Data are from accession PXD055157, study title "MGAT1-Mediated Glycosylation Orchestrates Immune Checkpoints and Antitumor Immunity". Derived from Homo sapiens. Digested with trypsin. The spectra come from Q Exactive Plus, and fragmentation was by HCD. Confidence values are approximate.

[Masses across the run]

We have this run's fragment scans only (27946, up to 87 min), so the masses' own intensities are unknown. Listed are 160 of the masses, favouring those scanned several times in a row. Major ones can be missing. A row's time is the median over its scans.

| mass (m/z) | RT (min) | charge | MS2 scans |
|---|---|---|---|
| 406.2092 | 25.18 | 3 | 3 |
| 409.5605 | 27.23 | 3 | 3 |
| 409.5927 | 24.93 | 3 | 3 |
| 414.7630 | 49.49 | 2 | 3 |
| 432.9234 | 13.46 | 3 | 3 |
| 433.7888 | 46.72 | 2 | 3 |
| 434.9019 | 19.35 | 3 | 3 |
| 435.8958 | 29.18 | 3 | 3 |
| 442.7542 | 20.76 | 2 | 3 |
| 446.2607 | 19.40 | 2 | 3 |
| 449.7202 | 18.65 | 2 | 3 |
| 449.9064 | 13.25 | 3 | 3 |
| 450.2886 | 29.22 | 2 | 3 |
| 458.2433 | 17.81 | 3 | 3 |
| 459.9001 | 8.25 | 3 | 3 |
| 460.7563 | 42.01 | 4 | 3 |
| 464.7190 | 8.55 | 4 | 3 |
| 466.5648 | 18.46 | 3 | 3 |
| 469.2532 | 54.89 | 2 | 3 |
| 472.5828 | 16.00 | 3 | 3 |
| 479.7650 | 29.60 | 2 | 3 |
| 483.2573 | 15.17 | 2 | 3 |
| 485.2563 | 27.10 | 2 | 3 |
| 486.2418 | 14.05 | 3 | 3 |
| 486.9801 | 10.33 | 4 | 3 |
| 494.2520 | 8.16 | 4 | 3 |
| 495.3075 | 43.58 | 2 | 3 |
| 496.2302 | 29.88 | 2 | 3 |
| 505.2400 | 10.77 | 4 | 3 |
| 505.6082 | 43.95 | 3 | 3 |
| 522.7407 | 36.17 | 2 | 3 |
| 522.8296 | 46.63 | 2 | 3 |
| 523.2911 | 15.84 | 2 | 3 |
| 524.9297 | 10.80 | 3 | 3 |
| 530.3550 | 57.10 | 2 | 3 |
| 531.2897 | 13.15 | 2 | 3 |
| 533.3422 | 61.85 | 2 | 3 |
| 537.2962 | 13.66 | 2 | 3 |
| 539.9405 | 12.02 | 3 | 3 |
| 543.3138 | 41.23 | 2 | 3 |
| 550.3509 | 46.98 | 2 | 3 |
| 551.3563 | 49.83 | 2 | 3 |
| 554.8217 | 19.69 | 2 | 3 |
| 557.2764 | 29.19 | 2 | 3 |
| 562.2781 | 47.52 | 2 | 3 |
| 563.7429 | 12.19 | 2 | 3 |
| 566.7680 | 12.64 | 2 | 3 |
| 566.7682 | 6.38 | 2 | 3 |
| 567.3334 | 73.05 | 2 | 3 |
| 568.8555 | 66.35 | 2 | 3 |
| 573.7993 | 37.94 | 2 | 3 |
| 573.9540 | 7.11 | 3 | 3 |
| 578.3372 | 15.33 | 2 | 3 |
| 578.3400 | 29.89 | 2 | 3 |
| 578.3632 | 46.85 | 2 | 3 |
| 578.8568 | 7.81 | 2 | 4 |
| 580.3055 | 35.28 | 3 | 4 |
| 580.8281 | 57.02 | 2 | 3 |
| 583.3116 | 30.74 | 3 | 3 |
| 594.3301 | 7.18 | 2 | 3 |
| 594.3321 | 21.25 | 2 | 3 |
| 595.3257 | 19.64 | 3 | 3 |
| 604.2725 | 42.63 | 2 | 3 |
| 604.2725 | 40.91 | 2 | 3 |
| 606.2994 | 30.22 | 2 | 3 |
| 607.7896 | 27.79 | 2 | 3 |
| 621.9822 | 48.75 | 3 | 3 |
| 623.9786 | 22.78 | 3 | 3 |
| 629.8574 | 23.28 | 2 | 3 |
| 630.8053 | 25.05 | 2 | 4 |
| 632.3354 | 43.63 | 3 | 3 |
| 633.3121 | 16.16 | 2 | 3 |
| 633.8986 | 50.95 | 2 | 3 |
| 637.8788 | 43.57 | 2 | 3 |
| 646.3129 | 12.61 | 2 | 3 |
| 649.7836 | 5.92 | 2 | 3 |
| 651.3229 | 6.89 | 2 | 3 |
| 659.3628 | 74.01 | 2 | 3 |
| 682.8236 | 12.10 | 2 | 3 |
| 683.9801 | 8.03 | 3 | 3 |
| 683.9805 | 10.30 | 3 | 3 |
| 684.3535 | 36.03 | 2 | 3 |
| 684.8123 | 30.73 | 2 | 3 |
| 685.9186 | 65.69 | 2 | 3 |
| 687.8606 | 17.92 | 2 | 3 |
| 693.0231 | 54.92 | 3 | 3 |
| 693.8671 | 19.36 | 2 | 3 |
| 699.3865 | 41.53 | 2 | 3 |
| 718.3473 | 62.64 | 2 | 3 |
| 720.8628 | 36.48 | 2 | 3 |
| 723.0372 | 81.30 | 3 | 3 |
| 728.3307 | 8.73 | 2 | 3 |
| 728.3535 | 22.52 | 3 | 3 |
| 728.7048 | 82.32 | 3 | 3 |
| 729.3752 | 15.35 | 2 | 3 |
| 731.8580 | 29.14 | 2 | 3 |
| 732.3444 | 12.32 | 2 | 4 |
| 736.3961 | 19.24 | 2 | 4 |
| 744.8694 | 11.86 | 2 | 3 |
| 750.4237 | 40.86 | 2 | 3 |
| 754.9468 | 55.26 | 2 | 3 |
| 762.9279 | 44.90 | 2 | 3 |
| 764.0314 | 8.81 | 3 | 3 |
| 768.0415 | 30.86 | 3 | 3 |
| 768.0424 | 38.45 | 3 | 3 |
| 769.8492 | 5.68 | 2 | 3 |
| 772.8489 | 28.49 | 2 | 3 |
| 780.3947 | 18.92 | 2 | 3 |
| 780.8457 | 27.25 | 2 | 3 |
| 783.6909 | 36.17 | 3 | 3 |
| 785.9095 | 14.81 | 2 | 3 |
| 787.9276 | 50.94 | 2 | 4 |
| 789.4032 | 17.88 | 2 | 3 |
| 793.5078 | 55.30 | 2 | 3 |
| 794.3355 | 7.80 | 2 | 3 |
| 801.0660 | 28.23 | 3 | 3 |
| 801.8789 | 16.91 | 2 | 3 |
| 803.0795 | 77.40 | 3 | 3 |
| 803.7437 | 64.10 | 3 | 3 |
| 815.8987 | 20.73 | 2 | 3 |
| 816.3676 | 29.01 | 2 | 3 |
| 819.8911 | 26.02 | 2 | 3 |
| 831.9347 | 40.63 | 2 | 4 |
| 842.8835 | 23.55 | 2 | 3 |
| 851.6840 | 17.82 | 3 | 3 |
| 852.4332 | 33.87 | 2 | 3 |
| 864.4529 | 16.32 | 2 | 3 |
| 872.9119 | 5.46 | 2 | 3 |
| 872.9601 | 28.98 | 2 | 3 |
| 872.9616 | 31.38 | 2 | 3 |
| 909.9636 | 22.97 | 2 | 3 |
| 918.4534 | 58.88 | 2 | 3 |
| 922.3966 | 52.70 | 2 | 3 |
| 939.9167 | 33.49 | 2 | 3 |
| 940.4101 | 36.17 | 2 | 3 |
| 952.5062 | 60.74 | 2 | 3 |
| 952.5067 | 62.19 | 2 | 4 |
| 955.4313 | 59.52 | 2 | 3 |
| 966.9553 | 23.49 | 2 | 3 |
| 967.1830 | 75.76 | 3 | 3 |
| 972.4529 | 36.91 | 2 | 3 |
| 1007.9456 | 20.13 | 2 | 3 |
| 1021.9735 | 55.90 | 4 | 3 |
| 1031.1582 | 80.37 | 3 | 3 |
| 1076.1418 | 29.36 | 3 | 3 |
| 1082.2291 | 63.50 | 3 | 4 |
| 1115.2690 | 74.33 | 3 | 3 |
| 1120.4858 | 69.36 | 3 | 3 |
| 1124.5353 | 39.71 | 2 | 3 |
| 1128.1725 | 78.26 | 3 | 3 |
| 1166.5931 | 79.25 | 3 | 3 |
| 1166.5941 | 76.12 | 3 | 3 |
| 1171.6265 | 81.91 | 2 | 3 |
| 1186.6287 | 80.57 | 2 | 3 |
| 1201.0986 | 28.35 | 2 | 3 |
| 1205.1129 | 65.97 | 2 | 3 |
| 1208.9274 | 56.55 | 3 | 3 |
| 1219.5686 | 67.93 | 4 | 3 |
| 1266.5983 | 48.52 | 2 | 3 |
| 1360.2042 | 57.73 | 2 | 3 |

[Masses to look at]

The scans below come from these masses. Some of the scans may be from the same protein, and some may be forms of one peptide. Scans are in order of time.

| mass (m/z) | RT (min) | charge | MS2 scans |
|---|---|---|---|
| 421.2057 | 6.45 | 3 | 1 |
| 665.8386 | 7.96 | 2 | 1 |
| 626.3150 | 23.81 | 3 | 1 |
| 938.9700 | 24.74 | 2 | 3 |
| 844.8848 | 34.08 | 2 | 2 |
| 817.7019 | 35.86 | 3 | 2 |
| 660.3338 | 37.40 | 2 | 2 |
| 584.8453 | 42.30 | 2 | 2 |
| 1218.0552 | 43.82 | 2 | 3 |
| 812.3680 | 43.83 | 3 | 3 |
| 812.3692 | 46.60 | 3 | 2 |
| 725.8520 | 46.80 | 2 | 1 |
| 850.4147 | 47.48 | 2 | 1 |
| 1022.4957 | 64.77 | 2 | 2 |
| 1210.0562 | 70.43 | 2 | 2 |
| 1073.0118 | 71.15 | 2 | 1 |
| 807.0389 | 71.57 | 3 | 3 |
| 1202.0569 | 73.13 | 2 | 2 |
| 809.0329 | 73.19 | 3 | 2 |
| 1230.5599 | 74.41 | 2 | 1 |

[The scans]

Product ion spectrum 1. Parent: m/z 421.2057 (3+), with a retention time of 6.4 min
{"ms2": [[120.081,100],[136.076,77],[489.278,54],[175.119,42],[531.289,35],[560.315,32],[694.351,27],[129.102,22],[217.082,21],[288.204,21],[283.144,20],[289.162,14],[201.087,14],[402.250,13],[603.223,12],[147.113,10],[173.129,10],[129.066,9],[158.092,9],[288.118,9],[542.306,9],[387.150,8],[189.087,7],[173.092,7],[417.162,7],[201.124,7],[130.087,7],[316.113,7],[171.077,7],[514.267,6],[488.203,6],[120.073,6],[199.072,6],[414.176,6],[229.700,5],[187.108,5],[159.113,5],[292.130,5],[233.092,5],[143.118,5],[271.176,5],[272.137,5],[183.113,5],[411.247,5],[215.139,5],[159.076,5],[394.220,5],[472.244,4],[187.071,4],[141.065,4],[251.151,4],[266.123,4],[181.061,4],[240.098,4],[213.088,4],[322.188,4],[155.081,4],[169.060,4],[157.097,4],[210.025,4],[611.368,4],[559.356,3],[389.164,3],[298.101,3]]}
Possible sequences:
- TDAEADVASLNR [very strong, 99%]
Protein: Isoform 3 of Tropomyosin alpha-1 chain (TPM1, P09493-3) (or a close relative)
Ions assigned:
* 489.278 = y4
* 175.119 = y1
* 560.315 = y5
* 217.082 = b2
* 289.162 = y2
* 402.250 = y3
* 603.223 = b6
* 158.092 = y1-NH3
* 288.118 = b3
* 542.306 = y5-H2O
* 387.150 = internal DAEA
* 189.087 = a2
* 417.162 = b4
* 316.113 = internal DAE
* 514.267 = y10-H2O^2
* 488.203 = b5
* 199.072 = b2-H2O
* 272.137 = y2-NH3
* 389.164 = a4
* 298.101 = internal DAE-H2O

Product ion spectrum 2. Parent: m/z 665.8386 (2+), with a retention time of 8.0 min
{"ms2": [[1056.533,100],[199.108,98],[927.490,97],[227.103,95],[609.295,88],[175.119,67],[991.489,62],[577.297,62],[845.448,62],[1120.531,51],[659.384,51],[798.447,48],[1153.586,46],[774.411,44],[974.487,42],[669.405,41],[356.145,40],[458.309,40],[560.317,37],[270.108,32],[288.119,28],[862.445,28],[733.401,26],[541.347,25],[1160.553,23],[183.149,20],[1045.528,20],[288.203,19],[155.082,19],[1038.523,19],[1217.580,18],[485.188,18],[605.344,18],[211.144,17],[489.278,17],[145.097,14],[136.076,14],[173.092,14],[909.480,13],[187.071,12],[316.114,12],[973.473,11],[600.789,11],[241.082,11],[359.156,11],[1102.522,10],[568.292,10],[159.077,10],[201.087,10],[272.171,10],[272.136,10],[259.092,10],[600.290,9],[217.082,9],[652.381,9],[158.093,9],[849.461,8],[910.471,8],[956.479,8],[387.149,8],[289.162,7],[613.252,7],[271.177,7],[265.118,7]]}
Possible sequences:
- ERAEADVASLNR [very strong, 99%]
Protein: a variant or close relative of Isoform 3 of Tropomyosin alpha-1 chain (TPM1, P09493-3)
Ions assigned:
* 175.119 = y1
* 845.448 = y8
* 659.384 = y6
* 774.411 = y7
* 974.487 = y9
* 560.317 = y5
* 1045.528 = y10
* 489.278 = y4
* 316.114 = internal EAD
* 272.136 = y2-NH3
* 158.093 = y1-NH3
* 956.479 = y9-H2O
* 387.149 = internal AEAD
* 289.162 = y2

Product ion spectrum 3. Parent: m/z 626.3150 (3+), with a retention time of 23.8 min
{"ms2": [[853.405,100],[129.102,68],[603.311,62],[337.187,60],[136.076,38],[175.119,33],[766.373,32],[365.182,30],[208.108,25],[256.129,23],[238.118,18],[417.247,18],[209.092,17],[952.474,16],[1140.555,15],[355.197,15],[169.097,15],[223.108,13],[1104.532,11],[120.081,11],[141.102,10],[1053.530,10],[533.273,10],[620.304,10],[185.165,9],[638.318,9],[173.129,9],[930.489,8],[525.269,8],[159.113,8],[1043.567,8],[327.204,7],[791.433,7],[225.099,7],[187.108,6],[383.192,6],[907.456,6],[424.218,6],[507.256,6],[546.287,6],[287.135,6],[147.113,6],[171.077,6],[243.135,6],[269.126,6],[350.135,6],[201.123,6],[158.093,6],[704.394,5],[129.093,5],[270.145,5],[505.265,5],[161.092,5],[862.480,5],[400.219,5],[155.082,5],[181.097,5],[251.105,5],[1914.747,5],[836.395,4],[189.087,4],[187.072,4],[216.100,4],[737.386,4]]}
Possible sequences:
- EPGVPASVSTVSYGELER [very strong, 99%]
Protein: Isoform 2 of Myosin-14 (MYH14, Q7Z406-2)
Ions assigned:
* 853.405 = y7
* 603.311 = y5
* 136.076 = imm(Y)
* 175.119 = y1
* 766.373 = y6
* 365.182 = b4-H2O
* 256.129 = a3
* 417.247 = y3
* 209.092 = b2-H2O
* 952.474 = y8
* 1140.555 = y10
* 355.197 = a4
* 169.097 = internal PA
* 223.108 = internal SY-CO
* 141.102 = internal PA-CO
* 1053.530 = y9
* 533.273 = b6-H2O
* 638.318 = b7
* 173.129 = internal TV-CO
* 159.113 = internal SV-CO
* 187.108 = internal SV
* 383.192 = b4
* 907.456 = b10-H2O
* 546.287 = y4
* 287.135 = y2-NH3
* 171.077 = internal ST-H2O
* 243.135 = internal EL
* 350.135 = internal YGE
* 201.123 = internal TV
* 158.093 = y1-NH3
* 161.092 = internal ST-CO
* 400.219 = y3-NH3
* 155.082 = internal PG
* 251.105 = internal SY
* 189.087 = internal ST
* 187.072 = internal GE
* 737.386 = b8

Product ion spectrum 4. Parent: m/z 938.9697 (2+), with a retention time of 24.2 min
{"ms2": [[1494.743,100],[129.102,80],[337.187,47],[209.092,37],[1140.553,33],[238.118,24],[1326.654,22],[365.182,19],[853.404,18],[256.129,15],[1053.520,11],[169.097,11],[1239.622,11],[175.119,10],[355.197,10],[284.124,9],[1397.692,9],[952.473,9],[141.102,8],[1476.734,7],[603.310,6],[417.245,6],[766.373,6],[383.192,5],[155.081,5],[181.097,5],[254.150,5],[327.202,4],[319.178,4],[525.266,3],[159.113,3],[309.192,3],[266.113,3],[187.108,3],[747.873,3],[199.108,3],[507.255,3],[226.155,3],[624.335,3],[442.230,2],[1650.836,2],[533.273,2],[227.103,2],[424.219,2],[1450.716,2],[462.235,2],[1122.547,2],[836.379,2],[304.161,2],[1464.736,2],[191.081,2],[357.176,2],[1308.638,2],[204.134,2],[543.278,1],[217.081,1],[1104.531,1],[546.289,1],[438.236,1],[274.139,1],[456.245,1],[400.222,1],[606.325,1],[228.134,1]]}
Same neutral mass as scan 3, at another charge and at about the same time. The peaks in common include that scan's y3, y4, y5, y6, y7, y8, y9 and y10.
Possible sequences:
- EPGVPASVSTVSYGELER [very strong, 99%]
Protein: Isoform 2 of Myosin-14 (MYH14, Q7Z406-2)
Ions assigned:
* 1494.743 = y14
* 209.092 = b2-H2O
* 1140.553 = y10
* 1326.654 = y12
* 365.182 = b4-H2O
* 853.404 = y7
* 256.129 = a3
* 1053.520 = y9
* 169.097 = internal PA
* 1239.622 = y11
* 175.119 = y1
* 355.197 = a4
* 284.124 = b3
* 1397.692 = y13
* 952.473 = y8
* 141.102 = internal PA-CO
* 1476.734 = y14-H2O
* 603.310 = y5
* 417.245 = y3
* 766.373 = y6
* 383.192 = b4
* 155.081 = internal PG
* 254.150 = internal PGV
* 159.113 = internal SV-CO
* 266.113 = b3-H2O
* 187.108 = internal SV
* 747.873 = y14^2
* 199.108 = a2
* 442.230 = internal PASVS
* 1650.836 = y16
* 533.273 = b6-H2O
* 227.103 = b2
* 462.235 = b5-H2O
* 1122.547 = y10-H2O
* 836.379 = y7-NH3
* 304.161 = y2
* 1308.638 = y12-H2O
* 543.278 = internal PASVST
* 546.289 = y4
* 274.139 = internal SVS
* 400.222 = y3-NH3

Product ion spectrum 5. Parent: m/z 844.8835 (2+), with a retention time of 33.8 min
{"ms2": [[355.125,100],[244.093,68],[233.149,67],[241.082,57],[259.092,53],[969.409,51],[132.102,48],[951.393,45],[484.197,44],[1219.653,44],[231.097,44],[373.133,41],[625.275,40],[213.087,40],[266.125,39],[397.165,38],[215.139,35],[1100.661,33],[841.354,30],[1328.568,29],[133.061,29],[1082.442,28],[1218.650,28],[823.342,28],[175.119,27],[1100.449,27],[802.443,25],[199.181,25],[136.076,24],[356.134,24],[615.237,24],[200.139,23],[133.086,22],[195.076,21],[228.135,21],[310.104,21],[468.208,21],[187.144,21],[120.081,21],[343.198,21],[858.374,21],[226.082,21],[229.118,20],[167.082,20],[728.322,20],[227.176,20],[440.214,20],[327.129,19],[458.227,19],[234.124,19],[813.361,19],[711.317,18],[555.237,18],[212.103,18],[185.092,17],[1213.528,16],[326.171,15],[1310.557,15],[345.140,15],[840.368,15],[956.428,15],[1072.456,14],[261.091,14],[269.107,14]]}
Possible sequences:
- EENLSMHQMLDQTL [very strong, 99%]
Protein: Isoform 3 of Tropomyosin alpha-1 chain (TPM1, P09493-3) (or a close relative)
Ions assigned:
* 355.125 = b3-H2O
* 244.093 = internal EN
* 233.149 = y2
* 241.082 = b2-H2O
* 259.092 = b2
* 969.409 = b8
* 132.102 = y1
* 951.393 = b8-H2O
* 484.197 = internal SMHQ
* 231.097 = a2
* 373.133 = b3
* 266.125 = internal HQ
* 397.165 = internal MHQ
* 215.139 = y2-H2O
* 841.354 = b7
* 1328.568 = b11
* 1082.442 = b9-H2O
* 823.342 = b7-H2O
* 1100.449 = b9
* 200.139 = internal NL-CO
* 228.135 = internal NL
* 468.208 = b4-H2O
* 343.198 = y3-H2O
* 226.082 = internal EN-H2O
* 229.118 = internal LD
* 458.227 = y4-H2O
* 813.361 = a7
* 555.237 = b5-H2O
* 1213.528 = b10
* 1310.557 = b11-H2O
* 345.140 = a3
* 1072.456 = a9
* 269.107 = internal MH

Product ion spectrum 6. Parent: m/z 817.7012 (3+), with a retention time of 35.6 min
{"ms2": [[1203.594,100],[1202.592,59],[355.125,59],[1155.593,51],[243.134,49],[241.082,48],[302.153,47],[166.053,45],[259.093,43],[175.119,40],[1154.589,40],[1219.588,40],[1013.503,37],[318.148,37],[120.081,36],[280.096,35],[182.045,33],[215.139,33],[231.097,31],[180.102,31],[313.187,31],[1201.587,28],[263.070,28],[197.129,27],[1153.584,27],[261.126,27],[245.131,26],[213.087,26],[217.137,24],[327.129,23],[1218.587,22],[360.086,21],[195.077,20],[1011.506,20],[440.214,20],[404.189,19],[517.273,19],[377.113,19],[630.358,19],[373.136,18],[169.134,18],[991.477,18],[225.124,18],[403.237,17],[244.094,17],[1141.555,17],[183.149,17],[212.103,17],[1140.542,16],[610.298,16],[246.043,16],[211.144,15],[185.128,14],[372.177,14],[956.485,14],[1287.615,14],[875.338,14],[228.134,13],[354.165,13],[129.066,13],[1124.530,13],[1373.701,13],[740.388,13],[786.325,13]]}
Possible sequences:
- EENLSMHQM(diox)LDQTLLELNNM(ox) [very weak, 30%]
- EENLSM(diox)HQMLDQTLLELNNM(ox) [very weak, 5%]
Positional isomers that this scan does not fully resolve.
Protein: Isoform 3 of Tropomyosin alpha-1 chain (TPM1, P09493-3) (or a close relative), if the peptide is right
Ions assigned, taking the likeliest candidate:
* 355.125 = b3-H2O
* 241.082 = b2-H2O
* 166.053 = y1
* 259.093 = b2
* 280.096 = y2
* 231.097 = a2
* 263.070 = y2-NH3
* 377.113 = y3-NH3
* 373.136 = b3
* 786.325 = b13-H2O^2

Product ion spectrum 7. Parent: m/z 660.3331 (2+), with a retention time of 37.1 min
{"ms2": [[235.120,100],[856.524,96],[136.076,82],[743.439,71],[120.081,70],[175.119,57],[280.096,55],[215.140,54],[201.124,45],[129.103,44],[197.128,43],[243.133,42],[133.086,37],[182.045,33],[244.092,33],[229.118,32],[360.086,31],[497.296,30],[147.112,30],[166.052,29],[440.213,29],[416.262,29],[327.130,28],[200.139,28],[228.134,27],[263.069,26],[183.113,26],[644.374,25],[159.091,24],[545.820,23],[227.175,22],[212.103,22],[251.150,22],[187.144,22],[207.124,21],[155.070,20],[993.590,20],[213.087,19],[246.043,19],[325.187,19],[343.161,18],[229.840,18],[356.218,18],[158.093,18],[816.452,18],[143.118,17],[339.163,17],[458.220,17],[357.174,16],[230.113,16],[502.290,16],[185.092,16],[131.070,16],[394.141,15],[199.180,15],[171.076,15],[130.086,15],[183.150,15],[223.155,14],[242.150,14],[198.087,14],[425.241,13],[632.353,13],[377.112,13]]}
Possible sequences:
- LDQTLLELNNM(ox) [very strong, 99%]
Protein: Isoform 3 of Tropomyosin alpha-1 chain (TPM1, P09493-3) (or a close relative)
Ions assigned:
* 280.096 = y2
* 201.124 = a2
* 229.118 = b2
* 166.052 = y1
* 440.213 = b4-H2O
* 263.069 = y2-NH3
* 339.163 = b3-H2O
* 458.220 = b4
* 357.174 = b3
* 394.141 = y3
* 377.112 = y3-NH3

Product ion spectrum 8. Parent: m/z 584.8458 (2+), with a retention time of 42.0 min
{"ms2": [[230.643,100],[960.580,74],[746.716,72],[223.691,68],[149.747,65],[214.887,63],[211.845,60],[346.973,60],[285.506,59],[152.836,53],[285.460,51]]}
Possible sequences:
- AHRPKRTFR [weak, 60%]
Protein: Intron Large complex component GCFC2 (GCFC2, P16383), if the peptide is right
Ions assigned:
* 960.580 = y7

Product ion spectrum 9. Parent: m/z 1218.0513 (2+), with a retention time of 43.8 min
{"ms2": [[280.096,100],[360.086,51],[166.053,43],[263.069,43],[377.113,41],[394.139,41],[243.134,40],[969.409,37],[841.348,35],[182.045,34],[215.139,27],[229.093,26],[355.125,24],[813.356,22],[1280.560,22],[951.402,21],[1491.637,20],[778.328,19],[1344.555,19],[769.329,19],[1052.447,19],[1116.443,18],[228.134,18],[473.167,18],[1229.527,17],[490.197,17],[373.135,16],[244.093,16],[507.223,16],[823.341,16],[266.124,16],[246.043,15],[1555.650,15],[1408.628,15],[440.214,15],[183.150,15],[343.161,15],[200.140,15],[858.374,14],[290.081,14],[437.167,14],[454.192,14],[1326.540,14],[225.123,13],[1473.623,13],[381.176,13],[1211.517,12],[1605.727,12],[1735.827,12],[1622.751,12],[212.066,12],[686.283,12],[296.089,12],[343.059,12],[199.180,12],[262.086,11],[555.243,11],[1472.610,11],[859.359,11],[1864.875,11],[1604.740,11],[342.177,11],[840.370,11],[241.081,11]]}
Compared with scan 7, the neutral mass is about 1115.44 Da heavier. The peaks in common include that scan's y1, y2 and y3. Moved by the same mass: scan 7's b2 to 1344.555 (b11 here), b3 to 1472.610 (b12 here).
Possible sequences:
- EENLSMHQM(ox)LDQTLLELNNM(ox) [very strong, 99%]
Protein: Isoform 3 of Tropomyosin alpha-1 chain (TPM1, P09493-3) (or a close relative)
Ions assigned:
* 280.096 = y2
* 166.053 = y1
* 263.069 = y2-NH3
* 377.113 = y3-NH3
* 394.139 = y3
* 243.134 = internal LE
* 969.409 = b8
* 841.348 = b7
* 215.139 = internal TL
* 229.093 = internal NN
* 355.125 = b3-H2O
* 813.356 = a7
* 1280.560 = b11-CH4SO
* 951.402 = b8-H2O
* 778.328 = b13-H2O^2
* 1344.555 = b11
* 1052.447 = b9-CH4SO
* 1116.443 = b9
* 228.134 = internal NL
* 1229.527 = b10
* 490.197 = y4-NH3
* 373.135 = b3
* 244.093 = internal EN
* 507.223 = y4
* 823.341 = b7-H2O
* 266.124 = internal HQ
* 1555.650 = b13-H2O
* 200.140 = internal NL-CO
* 1326.540 = b11-H2O
* 225.123 = internal LE-H2O
* 1473.623 = b12 M+1
* 1211.517 = b10-H2O
* 1735.827 = b15-CH4SO
* 1622.751 = b14-CH4SO
* 686.283 = b6-H2O
* 262.086 = y2-H2O
* 555.243 = b5-H2O
* 1472.610 = b12
* 1864.875 = b16-CH4SO
* 342.177 = internal LNN
* 241.081 = b2-H2O

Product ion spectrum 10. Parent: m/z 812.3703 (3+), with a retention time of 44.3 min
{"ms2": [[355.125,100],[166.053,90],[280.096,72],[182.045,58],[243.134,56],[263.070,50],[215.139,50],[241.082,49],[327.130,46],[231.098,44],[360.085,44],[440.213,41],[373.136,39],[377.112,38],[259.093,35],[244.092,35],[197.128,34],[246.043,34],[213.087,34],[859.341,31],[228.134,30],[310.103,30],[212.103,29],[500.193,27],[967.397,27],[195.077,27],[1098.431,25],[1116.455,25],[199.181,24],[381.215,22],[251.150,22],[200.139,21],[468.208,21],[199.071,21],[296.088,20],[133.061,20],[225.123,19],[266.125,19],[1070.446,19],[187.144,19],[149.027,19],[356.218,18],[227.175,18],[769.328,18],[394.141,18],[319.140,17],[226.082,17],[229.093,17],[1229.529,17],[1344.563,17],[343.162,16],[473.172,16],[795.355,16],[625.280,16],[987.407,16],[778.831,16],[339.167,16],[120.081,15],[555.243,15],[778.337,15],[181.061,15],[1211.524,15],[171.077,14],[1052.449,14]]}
Same neutral mass as scan 9, at another charge. A modification may sit on another residue here, which would move the fragments between the two sites. The peaks in common include scan 9's b3, b9, b10, b11, y1, y2 and y3.
Possible sequences:
- EENLSM(ox)HQMLDQTLLELNNM(ox) [moderate, 70%]
- EENLSMHQM(ox)LDQTLLELNNM(ox) [very weak, 15%]
Positional isomers that this scan does not fully resolve.
Protein: Isoform 3 of Tropomyosin alpha-1 chain (TPM1, P09493-3) (or a close relative)
Ions assigned, taking the likeliest candidate:
* 355.125 = b3-H2O
* 166.053 = y1
* 280.096 = y2
* 263.070 = y2-NH3
* 241.082 = b2-H2O
* 231.098 = a2
* 373.136 = b3
* 377.112 = y3-NH3
* 259.093 = b2
* 500.193 = internal SM(ox)HQ
* 967.397 = b8-H2O
* 1098.431 = b9-H2O
* 1116.455 = b9
* 468.208 = b4-H2O
* 356.218 = internal LLE
* 394.141 = y3
* 1229.529 = b10
* 1344.563 = b11
* 555.243 = b5-H2O
* 778.337 = b13-H2O^2
* 1211.524 = b10-H2O
* 1052.449 = b9-CH4SO

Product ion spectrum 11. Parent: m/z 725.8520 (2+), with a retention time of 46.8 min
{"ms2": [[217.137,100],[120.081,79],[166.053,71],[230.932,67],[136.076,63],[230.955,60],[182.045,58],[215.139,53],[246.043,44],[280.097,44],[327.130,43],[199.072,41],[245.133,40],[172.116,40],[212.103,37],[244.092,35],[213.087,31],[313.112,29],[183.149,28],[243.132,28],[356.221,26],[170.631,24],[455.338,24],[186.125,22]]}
Possible sequences:
- MLDQTLLELNNM(ox) [weak, 50%]
Protein: Isoform 3 of Tropomyosin alpha-1 chain (TPM1, P09493-3) (or a close relative), if the peptide is right
Ions assigned:
* 217.137 = a2
* 166.053 = y1
* 280.097 = y2
* 245.133 = b2
* 356.221 = internal LLE

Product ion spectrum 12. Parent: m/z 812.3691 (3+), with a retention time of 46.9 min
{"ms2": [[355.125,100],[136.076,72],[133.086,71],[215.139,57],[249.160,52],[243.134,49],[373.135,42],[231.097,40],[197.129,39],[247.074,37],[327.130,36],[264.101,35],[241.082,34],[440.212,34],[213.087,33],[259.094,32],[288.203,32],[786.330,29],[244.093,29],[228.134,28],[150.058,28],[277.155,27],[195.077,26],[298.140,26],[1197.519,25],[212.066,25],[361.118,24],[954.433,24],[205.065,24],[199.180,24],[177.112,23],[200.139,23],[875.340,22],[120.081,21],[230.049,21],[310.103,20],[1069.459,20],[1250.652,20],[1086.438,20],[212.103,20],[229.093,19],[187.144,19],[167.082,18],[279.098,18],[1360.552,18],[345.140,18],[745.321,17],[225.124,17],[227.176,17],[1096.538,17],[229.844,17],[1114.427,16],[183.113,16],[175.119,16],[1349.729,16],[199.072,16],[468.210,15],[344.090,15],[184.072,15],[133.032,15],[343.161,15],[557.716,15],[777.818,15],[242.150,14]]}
Possible sequences:
- EENLSM(ox)HQM(ox)LDQTLLELNNM [strong, 90%]
Protein: Isoform 3 of Tropomyosin alpha-1 chain (TPM1, P09493-3) (or a close relative)
Ions assigned:
* 355.125 = b3-H2O
* 373.135 = b3
* 231.097 = a2
* 247.074 = y2-NH3
* 264.101 = y2
* 241.082 = b2-H2O
* 259.094 = b2
* 786.330 = b13-H2O^2
* 150.058 = y1
* 361.118 = y3-NH3
* 1360.552 = b11
* 345.140 = a3
* 1114.427 = b9-H2O
* 468.210 = b4-H2O
* 557.716 = b9-H2O^2

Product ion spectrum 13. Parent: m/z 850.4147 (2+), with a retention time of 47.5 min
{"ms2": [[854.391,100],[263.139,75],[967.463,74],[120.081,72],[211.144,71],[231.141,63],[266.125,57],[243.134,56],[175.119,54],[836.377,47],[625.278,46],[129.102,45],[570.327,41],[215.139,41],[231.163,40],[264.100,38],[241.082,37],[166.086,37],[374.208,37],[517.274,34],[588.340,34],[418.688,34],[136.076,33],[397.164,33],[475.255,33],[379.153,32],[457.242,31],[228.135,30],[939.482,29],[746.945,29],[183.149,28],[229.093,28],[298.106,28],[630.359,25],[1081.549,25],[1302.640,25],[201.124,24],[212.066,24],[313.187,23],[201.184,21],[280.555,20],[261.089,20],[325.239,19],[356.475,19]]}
Possible sequences:
- HQMLDQTLLELNNM [strong, 85%]
Protein: Isoform 3 of Tropomyosin alpha-1 chain (TPM1, P09493-3) (or a close relative)
Ions assigned:
* 854.391 = b7
* 967.463 = b8
* 266.125 = b2
* 836.377 = b7-H2O
* 625.278 = b5
* 264.100 = y2
* 418.688 = b7-H2O^2
* 397.164 = b3
* 379.153 = b3-H2O

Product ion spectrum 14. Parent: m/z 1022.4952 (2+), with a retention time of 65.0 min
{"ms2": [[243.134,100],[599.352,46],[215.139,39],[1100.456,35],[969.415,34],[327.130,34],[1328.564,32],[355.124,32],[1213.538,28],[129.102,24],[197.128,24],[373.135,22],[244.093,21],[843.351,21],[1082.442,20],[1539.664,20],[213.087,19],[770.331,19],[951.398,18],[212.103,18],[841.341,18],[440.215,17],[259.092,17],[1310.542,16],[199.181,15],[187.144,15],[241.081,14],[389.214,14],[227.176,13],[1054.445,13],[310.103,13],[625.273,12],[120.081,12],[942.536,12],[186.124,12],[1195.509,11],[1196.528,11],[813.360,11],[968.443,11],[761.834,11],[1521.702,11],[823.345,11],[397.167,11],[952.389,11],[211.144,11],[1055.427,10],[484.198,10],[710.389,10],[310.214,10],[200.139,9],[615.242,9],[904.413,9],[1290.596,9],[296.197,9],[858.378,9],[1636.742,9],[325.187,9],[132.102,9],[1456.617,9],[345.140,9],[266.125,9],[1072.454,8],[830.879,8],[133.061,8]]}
Relative to scan 5, the neutral mass is about 355.22 Da heavier. Shared peaks include that scan's b2, b3, b7, b8, b9, b10, b11 and y1.
Possible sequences:
- EENLSMHQMLDQTLLEL [very strong, 99%]
Protein: Isoform 3 of Tropomyosin alpha-1 chain (TPM1, P09493-3) (or a close relative)
Ions assigned:
* 243.134 = y2-H2O
* 215.139 = internal TL
* 1100.456 = b9
* 969.415 = b8
* 1328.564 = b11
* 355.124 = b3-H2O
* 1213.538 = b10
* 197.128 = internal TL-H2O
* 373.135 = b3
* 244.093 = internal EN
* 1082.442 = b9-H2O
* 1539.664 = b13-H2O
* 770.331 = b13-H2O^2
* 951.398 = b8-H2O
* 841.341 = b7
* 259.092 = b2
* 1310.542 = b11-H2O
* 199.181 = internal LL-CO
* 187.144 = internal TL-CO
* 241.081 = b2-H2O
* 227.176 = internal LL
* 1195.509 = b10-H2O
* 813.360 = a7
* 823.345 = b7-H2O
* 397.167 = internal MHQ
* 952.389 = b8-NH3
* 484.198 = internal SMHQ
* 132.102 = y1
* 1456.617 = b12
* 345.140 = a3
* 266.125 = internal HQ
* 1072.454 = a9

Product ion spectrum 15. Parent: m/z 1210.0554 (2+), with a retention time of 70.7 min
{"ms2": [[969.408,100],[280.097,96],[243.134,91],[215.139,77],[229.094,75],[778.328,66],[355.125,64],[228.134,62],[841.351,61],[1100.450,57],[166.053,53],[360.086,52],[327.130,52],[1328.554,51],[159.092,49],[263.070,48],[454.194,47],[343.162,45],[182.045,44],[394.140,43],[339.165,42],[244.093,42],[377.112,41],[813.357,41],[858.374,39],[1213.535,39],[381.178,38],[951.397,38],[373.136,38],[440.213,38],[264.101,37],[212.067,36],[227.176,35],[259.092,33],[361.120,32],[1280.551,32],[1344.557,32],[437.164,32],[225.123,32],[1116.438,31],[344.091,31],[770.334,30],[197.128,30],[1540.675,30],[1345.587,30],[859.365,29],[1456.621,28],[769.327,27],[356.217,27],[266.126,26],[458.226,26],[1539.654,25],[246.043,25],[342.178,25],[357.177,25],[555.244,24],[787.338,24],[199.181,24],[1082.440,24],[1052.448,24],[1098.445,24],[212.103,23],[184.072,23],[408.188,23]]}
Compared with scan 9, this peptide measures about 15.99 Da lighter. Shared peaks include scan 9's b3, b7, b8, y1, y2 and y3. Shifted by that mass: that scan's b9 to 1100.450, b10 to 1213.535, b11 to 1328.554, b12 to 1456.621.
Possible sequences:
- EENLSMHQMLDQTLLELNNM(ox) [very strong, 99%]
Protein: Isoform 3 of Tropomyosin alpha-1 chain (TPM1, P09493-3) (or a close relative)
Ions assigned:
* 969.408 = b8
* 280.097 = y2
* 355.125 = b3-H2O
* 841.351 = b7
* 1100.450 = b9
* 166.053 = y1
* 1328.554 = b11
* 263.070 = y2-NH3
* 394.140 = y3
* 339.165 = internal ENL-H2O
* 377.112 = y3-NH3
* 813.357 = a7
* 1213.535 = b10
* 951.397 = b8-H2O
* 373.136 = b3
* 259.092 = b2
* 770.334 = b13-H2O^2
* 1456.621 = b12
* 356.217 = internal LLE
* 458.226 = internal LDQT
* 1539.654 = b13-H2O
* 342.178 = internal LNN
* 357.177 = internal ENL
* 555.244 = b5-H2O
* 1082.440 = b9-H2O

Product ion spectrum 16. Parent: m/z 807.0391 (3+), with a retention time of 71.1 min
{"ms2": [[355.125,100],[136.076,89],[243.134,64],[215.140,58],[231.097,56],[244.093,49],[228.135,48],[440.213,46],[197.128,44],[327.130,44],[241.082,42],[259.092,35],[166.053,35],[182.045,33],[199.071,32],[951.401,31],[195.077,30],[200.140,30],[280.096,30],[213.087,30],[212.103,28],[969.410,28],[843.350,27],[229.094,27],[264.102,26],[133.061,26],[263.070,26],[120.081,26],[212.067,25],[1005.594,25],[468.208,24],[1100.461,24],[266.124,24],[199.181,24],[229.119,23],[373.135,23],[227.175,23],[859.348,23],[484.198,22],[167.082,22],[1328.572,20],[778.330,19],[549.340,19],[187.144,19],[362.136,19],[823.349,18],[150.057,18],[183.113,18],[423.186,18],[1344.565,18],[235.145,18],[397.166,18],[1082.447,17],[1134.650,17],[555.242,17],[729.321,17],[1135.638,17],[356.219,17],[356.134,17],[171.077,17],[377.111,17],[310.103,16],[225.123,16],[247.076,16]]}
The same neutral mass as scan 15, at another charge and at about the same time. The peaks in common include scan 15's b2, b3, b8, b11, y1 and y2.
Possible sequences:
- EENLSMHQMLDQTLLELNNM(ox) [strong, 90%]
Protein: Isoform 3 of Tropomyosin alpha-1 chain (TPM1, P09493-3) (or a close relative)
Ions assigned:
* 355.125 = b3-H2O
* 231.097 = a2
* 241.082 = b2-H2O
* 259.092 = b2
* 166.053 = y1
* 951.401 = b8-H2O
* 280.096 = y2
* 969.410 = b8
* 263.070 = y2-NH3
* 468.208 = b4-H2O
* 373.135 = b3
* 484.198 = internal SMHQ
* 1328.572 = b11
* 397.166 = internal MHQ
* 1082.447 = b9-H2O
* 555.242 = b5-H2O
* 356.219 = internal LLE
* 377.111 = y3-NH3

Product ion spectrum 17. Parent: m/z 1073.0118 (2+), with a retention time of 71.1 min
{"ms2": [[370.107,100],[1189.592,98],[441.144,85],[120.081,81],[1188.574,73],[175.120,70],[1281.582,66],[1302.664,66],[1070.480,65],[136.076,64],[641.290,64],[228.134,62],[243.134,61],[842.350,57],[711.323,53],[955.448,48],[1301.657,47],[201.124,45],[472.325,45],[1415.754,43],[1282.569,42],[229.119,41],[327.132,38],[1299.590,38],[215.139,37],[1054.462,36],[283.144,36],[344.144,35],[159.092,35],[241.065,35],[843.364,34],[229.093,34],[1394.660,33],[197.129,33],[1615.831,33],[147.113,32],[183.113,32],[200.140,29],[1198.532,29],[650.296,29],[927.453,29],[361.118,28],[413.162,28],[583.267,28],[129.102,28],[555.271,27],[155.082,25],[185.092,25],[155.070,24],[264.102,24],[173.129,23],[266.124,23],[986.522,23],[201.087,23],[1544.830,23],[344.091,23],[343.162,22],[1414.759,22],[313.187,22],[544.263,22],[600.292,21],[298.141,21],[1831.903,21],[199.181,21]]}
Compared with scan 13, this peptide measures about 445.19 Da heavier. Shared peaks include that scan's y2. Moved by the same mass: that scan's b2 to 711.323 (b6 here), b5 to 1070.480 (b9 here), b7 to 1299.590 (b11 here).
Possible sequences:
- NLSMHQMLDQTLLELNNM [very strong, 99%]
Protein: Isoform 3 of Tropomyosin alpha-1 chain (TPM1, P09493-3) (or a close relative)
Ions assigned:
* 1281.582 = b11-H2O
* 1070.480 = b9
* 641.290 = b11-H2O^2
* 228.134 = b2
* 711.323 = b6
* 955.448 = b8
* 1282.569 = b11-NH3
* 1299.590 = b11
* 1394.660 = b12-H2O
* 200.140 = a2
* 1198.532 = b10
* 650.296 = b11^2
* 927.453 = a8
* 361.118 = y3-NH3
* 583.267 = b5
* 555.271 = a5
* 264.102 = y2
* 298.141 = b3-NH3

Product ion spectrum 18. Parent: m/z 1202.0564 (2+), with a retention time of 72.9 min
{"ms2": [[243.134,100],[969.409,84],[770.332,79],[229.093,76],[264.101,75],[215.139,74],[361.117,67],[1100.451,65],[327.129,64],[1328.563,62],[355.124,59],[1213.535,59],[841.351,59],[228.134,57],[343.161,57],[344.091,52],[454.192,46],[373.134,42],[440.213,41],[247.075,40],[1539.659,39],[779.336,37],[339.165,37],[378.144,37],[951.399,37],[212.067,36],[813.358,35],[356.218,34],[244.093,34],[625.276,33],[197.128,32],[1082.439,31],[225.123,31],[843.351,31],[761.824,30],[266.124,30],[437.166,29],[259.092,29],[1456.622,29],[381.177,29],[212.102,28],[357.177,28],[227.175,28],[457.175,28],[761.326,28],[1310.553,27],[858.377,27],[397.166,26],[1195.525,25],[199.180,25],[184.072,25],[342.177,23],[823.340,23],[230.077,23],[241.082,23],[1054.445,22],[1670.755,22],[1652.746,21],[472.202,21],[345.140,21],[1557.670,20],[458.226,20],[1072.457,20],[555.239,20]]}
Compared with scan 16, the neutral mass is about 16.00 Da lighter. Shared peaks include that scan's b2, b3, b8 and b11. Shifted by that mass: that scan's y2 to 264.101.
Possible sequences:
- EENLSMHQMLDQTLLELNNM [very strong, 99%]
Protein: Isoform 3 of Tropomyosin alpha-1 chain (TPM1, P09493-3) (or a close relative)
Ions assigned:
* 243.134 = internal LE
* 969.409 = b8
* 770.332 = b13-H2O^2
* 229.093 = internal NN
* 264.101 = y2
* 215.139 = internal TL
* 361.117 = y3-NH3
* 1100.451 = b9
* 1328.563 = b11
* 355.124 = b3-H2O
* 1213.535 = b10
* 841.351 = b7
* 228.134 = internal NL
* 373.134 = b3
* 247.075 = y2-NH3
* 1539.659 = b13-H2O
* 779.336 = b13^2
* 339.165 = internal ENL-H2O
* 378.144 = y3
* 951.399 = b8-H2O
* 813.358 = a7
* 356.218 = internal LLE
* 244.093 = internal EN
* 197.128 = internal TL-H2O
* 1082.439 = b9-H2O
* 225.123 = internal LE-H2O
* 266.124 = internal HQ
* 259.092 = b2
* 1456.622 = b12
* 357.177 = internal ENL
* 227.175 = internal LL
* 1310.553 = b11-H2O
* 397.166 = internal MHQ
* 1195.525 = b10-H2O
* 199.180 = internal LL-CO
* 342.177 = internal LNN
* 823.340 = b7-H2O
* 241.082 = b2-H2O
* 1670.755 = b14
* 1652.746 = b14-H2O
* 345.140 = a3
* 1557.670 = b13
* 458.226 = internal LDQT
* 1072.457 = a9
* 555.239 = b5-H2O

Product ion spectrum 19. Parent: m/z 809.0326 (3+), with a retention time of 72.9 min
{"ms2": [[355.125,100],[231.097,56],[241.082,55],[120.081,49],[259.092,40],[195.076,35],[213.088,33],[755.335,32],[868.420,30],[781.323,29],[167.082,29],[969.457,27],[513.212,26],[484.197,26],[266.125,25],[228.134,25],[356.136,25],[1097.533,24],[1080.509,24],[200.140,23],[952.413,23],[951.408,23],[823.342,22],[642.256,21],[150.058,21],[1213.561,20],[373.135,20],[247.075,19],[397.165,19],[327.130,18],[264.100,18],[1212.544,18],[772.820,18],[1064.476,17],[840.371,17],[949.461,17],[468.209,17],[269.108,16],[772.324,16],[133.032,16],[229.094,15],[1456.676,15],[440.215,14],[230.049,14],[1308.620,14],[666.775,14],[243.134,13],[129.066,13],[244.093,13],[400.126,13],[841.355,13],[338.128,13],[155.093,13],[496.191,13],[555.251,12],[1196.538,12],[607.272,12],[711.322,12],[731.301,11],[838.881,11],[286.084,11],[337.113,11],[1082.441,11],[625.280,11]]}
Possible sequences: unidentified

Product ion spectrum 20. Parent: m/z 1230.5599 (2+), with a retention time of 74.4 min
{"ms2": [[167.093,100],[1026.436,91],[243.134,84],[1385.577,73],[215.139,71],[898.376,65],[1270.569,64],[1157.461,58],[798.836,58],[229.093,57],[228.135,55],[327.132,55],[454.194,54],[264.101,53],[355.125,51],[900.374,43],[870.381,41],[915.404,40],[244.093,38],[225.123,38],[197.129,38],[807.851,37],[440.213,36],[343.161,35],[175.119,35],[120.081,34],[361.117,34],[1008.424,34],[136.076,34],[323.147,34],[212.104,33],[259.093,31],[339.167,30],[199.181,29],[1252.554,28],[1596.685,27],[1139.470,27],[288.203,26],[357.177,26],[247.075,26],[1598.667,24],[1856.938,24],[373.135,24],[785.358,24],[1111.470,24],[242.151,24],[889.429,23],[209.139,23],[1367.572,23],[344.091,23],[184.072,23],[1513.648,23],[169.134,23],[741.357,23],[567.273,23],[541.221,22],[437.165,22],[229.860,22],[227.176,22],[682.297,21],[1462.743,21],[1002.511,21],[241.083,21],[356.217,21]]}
Possible sequences:
- EENLSMH(cam)QMLDQTLLELNNM [weak, 45%]
- EENLSM(cam)HQMLDQTLLELNNM [very weak, 30%]
Positional isomers that this scan does not fully resolve.
Protein: Isoform 3 of Tropomyosin alpha-1 chain (TPM1, P09493-3) (or a close relative), if the peptide is right
Ions assigned, taking the likeliest candidate:
* 1026.436 = b8
* 1385.577 = b11
* 898.376 = b7
* 1270.569 = b10
* 1157.461 = b9
* 798.836 = b13-H2O^2
* 264.101 = y2
* 355.125 = b3-H2O
* 870.381 = a7
* 807.851 = b13^2
* 361.117 = y3-NH3
* 1008.424 = b8-H2O
* 259.093 = b2
* 339.167 = internal ENL-H2O
* 1252.554 = b10-H2O
* 1596.685 = b13-H2O
* 1139.470 = b9-H2O
* 357.177 = internal ENL
* 247.075 = y2-NH3
* 373.135 = b3
* 1367.572 = b11-H2O
* 1513.648 = b12
* 567.273 = internal H(cam)QML
* 541.221 = internal SMH(cam)Q
* 241.083 = b2-H2O
* 356.217 = internal LLE

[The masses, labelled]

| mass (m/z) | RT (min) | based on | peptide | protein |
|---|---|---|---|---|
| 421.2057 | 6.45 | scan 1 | TDAEADVASLNR | TPM1 (or a close relative) |
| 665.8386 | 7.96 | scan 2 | ERAEADVASLNR | a variant or close relative of TPM1 |
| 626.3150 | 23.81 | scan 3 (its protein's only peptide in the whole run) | EPGVPASVSTVSYGELER | MYH14 (rests on one peptide) |
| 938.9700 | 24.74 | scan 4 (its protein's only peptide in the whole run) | EPGVPASVSTVSYGELER | MYH14 (rests on one peptide) |
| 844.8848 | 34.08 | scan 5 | EENLSMHQMLDQTL | TPM1 (or a close relative) |
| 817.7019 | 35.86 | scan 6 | EENLSMHQM(diox)LDQTLLELNNM(ox) (only a guess) | TPM1 (or a close relative), if the peptide is right |
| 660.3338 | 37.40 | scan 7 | LDQTLLELNNM(ox) | TPM1 (or a close relative) |
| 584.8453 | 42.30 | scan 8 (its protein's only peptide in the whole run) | AHRPKRTFR (uncertain) | GCFC2, if the peptide is right (rests on one peptide) |
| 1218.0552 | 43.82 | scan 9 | EENLSMHQM(ox)LDQTLLELNNM(ox) | TPM1 (or a close relative) |
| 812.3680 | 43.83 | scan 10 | EENLSM(ox)HQMLDQTLLELNNM(ox) (site uncertain) | TPM1 (or a close relative) |
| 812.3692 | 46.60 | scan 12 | EENLSM(ox)HQM(ox)LDQTLLELNNM | TPM1 (or a close relative) |
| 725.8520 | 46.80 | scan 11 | MLDQTLLELNNM(ox) (only a guess) | TPM1 (or a close relative), if the peptide is right |
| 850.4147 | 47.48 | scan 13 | HQMLDQTLLELNNM | TPM1 (or a close relative) |
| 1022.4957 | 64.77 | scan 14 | EENLSMHQMLDQTLLEL | TPM1 (or a close relative) |
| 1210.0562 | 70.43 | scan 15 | EENLSMHQMLDQTLLELNNM(ox) | TPM1 (or a close relative) |
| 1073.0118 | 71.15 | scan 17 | NLSMHQMLDQTLLELNNM | TPM1 (or a close relative) |
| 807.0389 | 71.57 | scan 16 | EENLSMHQMLDQTLLELNNM(ox) | TPM1 (or a close relative) |
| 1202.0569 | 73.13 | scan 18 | EENLSMHQMLDQTLLELNNM | TPM1 (or a close relative) |
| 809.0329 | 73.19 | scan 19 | unknown | - |
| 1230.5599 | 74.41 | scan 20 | EENLSMH(cam)QMLDQTLLELNNM (only a guess) | TPM1 (or a close relative), if the peptide is right |

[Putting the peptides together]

- Scans 1, 2, 5, 7, 9, 10, 12, 13, 14, 15, 16, 17 and 18: 8 peptides of Isoform 3 of Tropomyosin alpha-1 chain (TPM1, P09493-3) or of its close relatives. Scans 6, 11 and 20 may belong here too.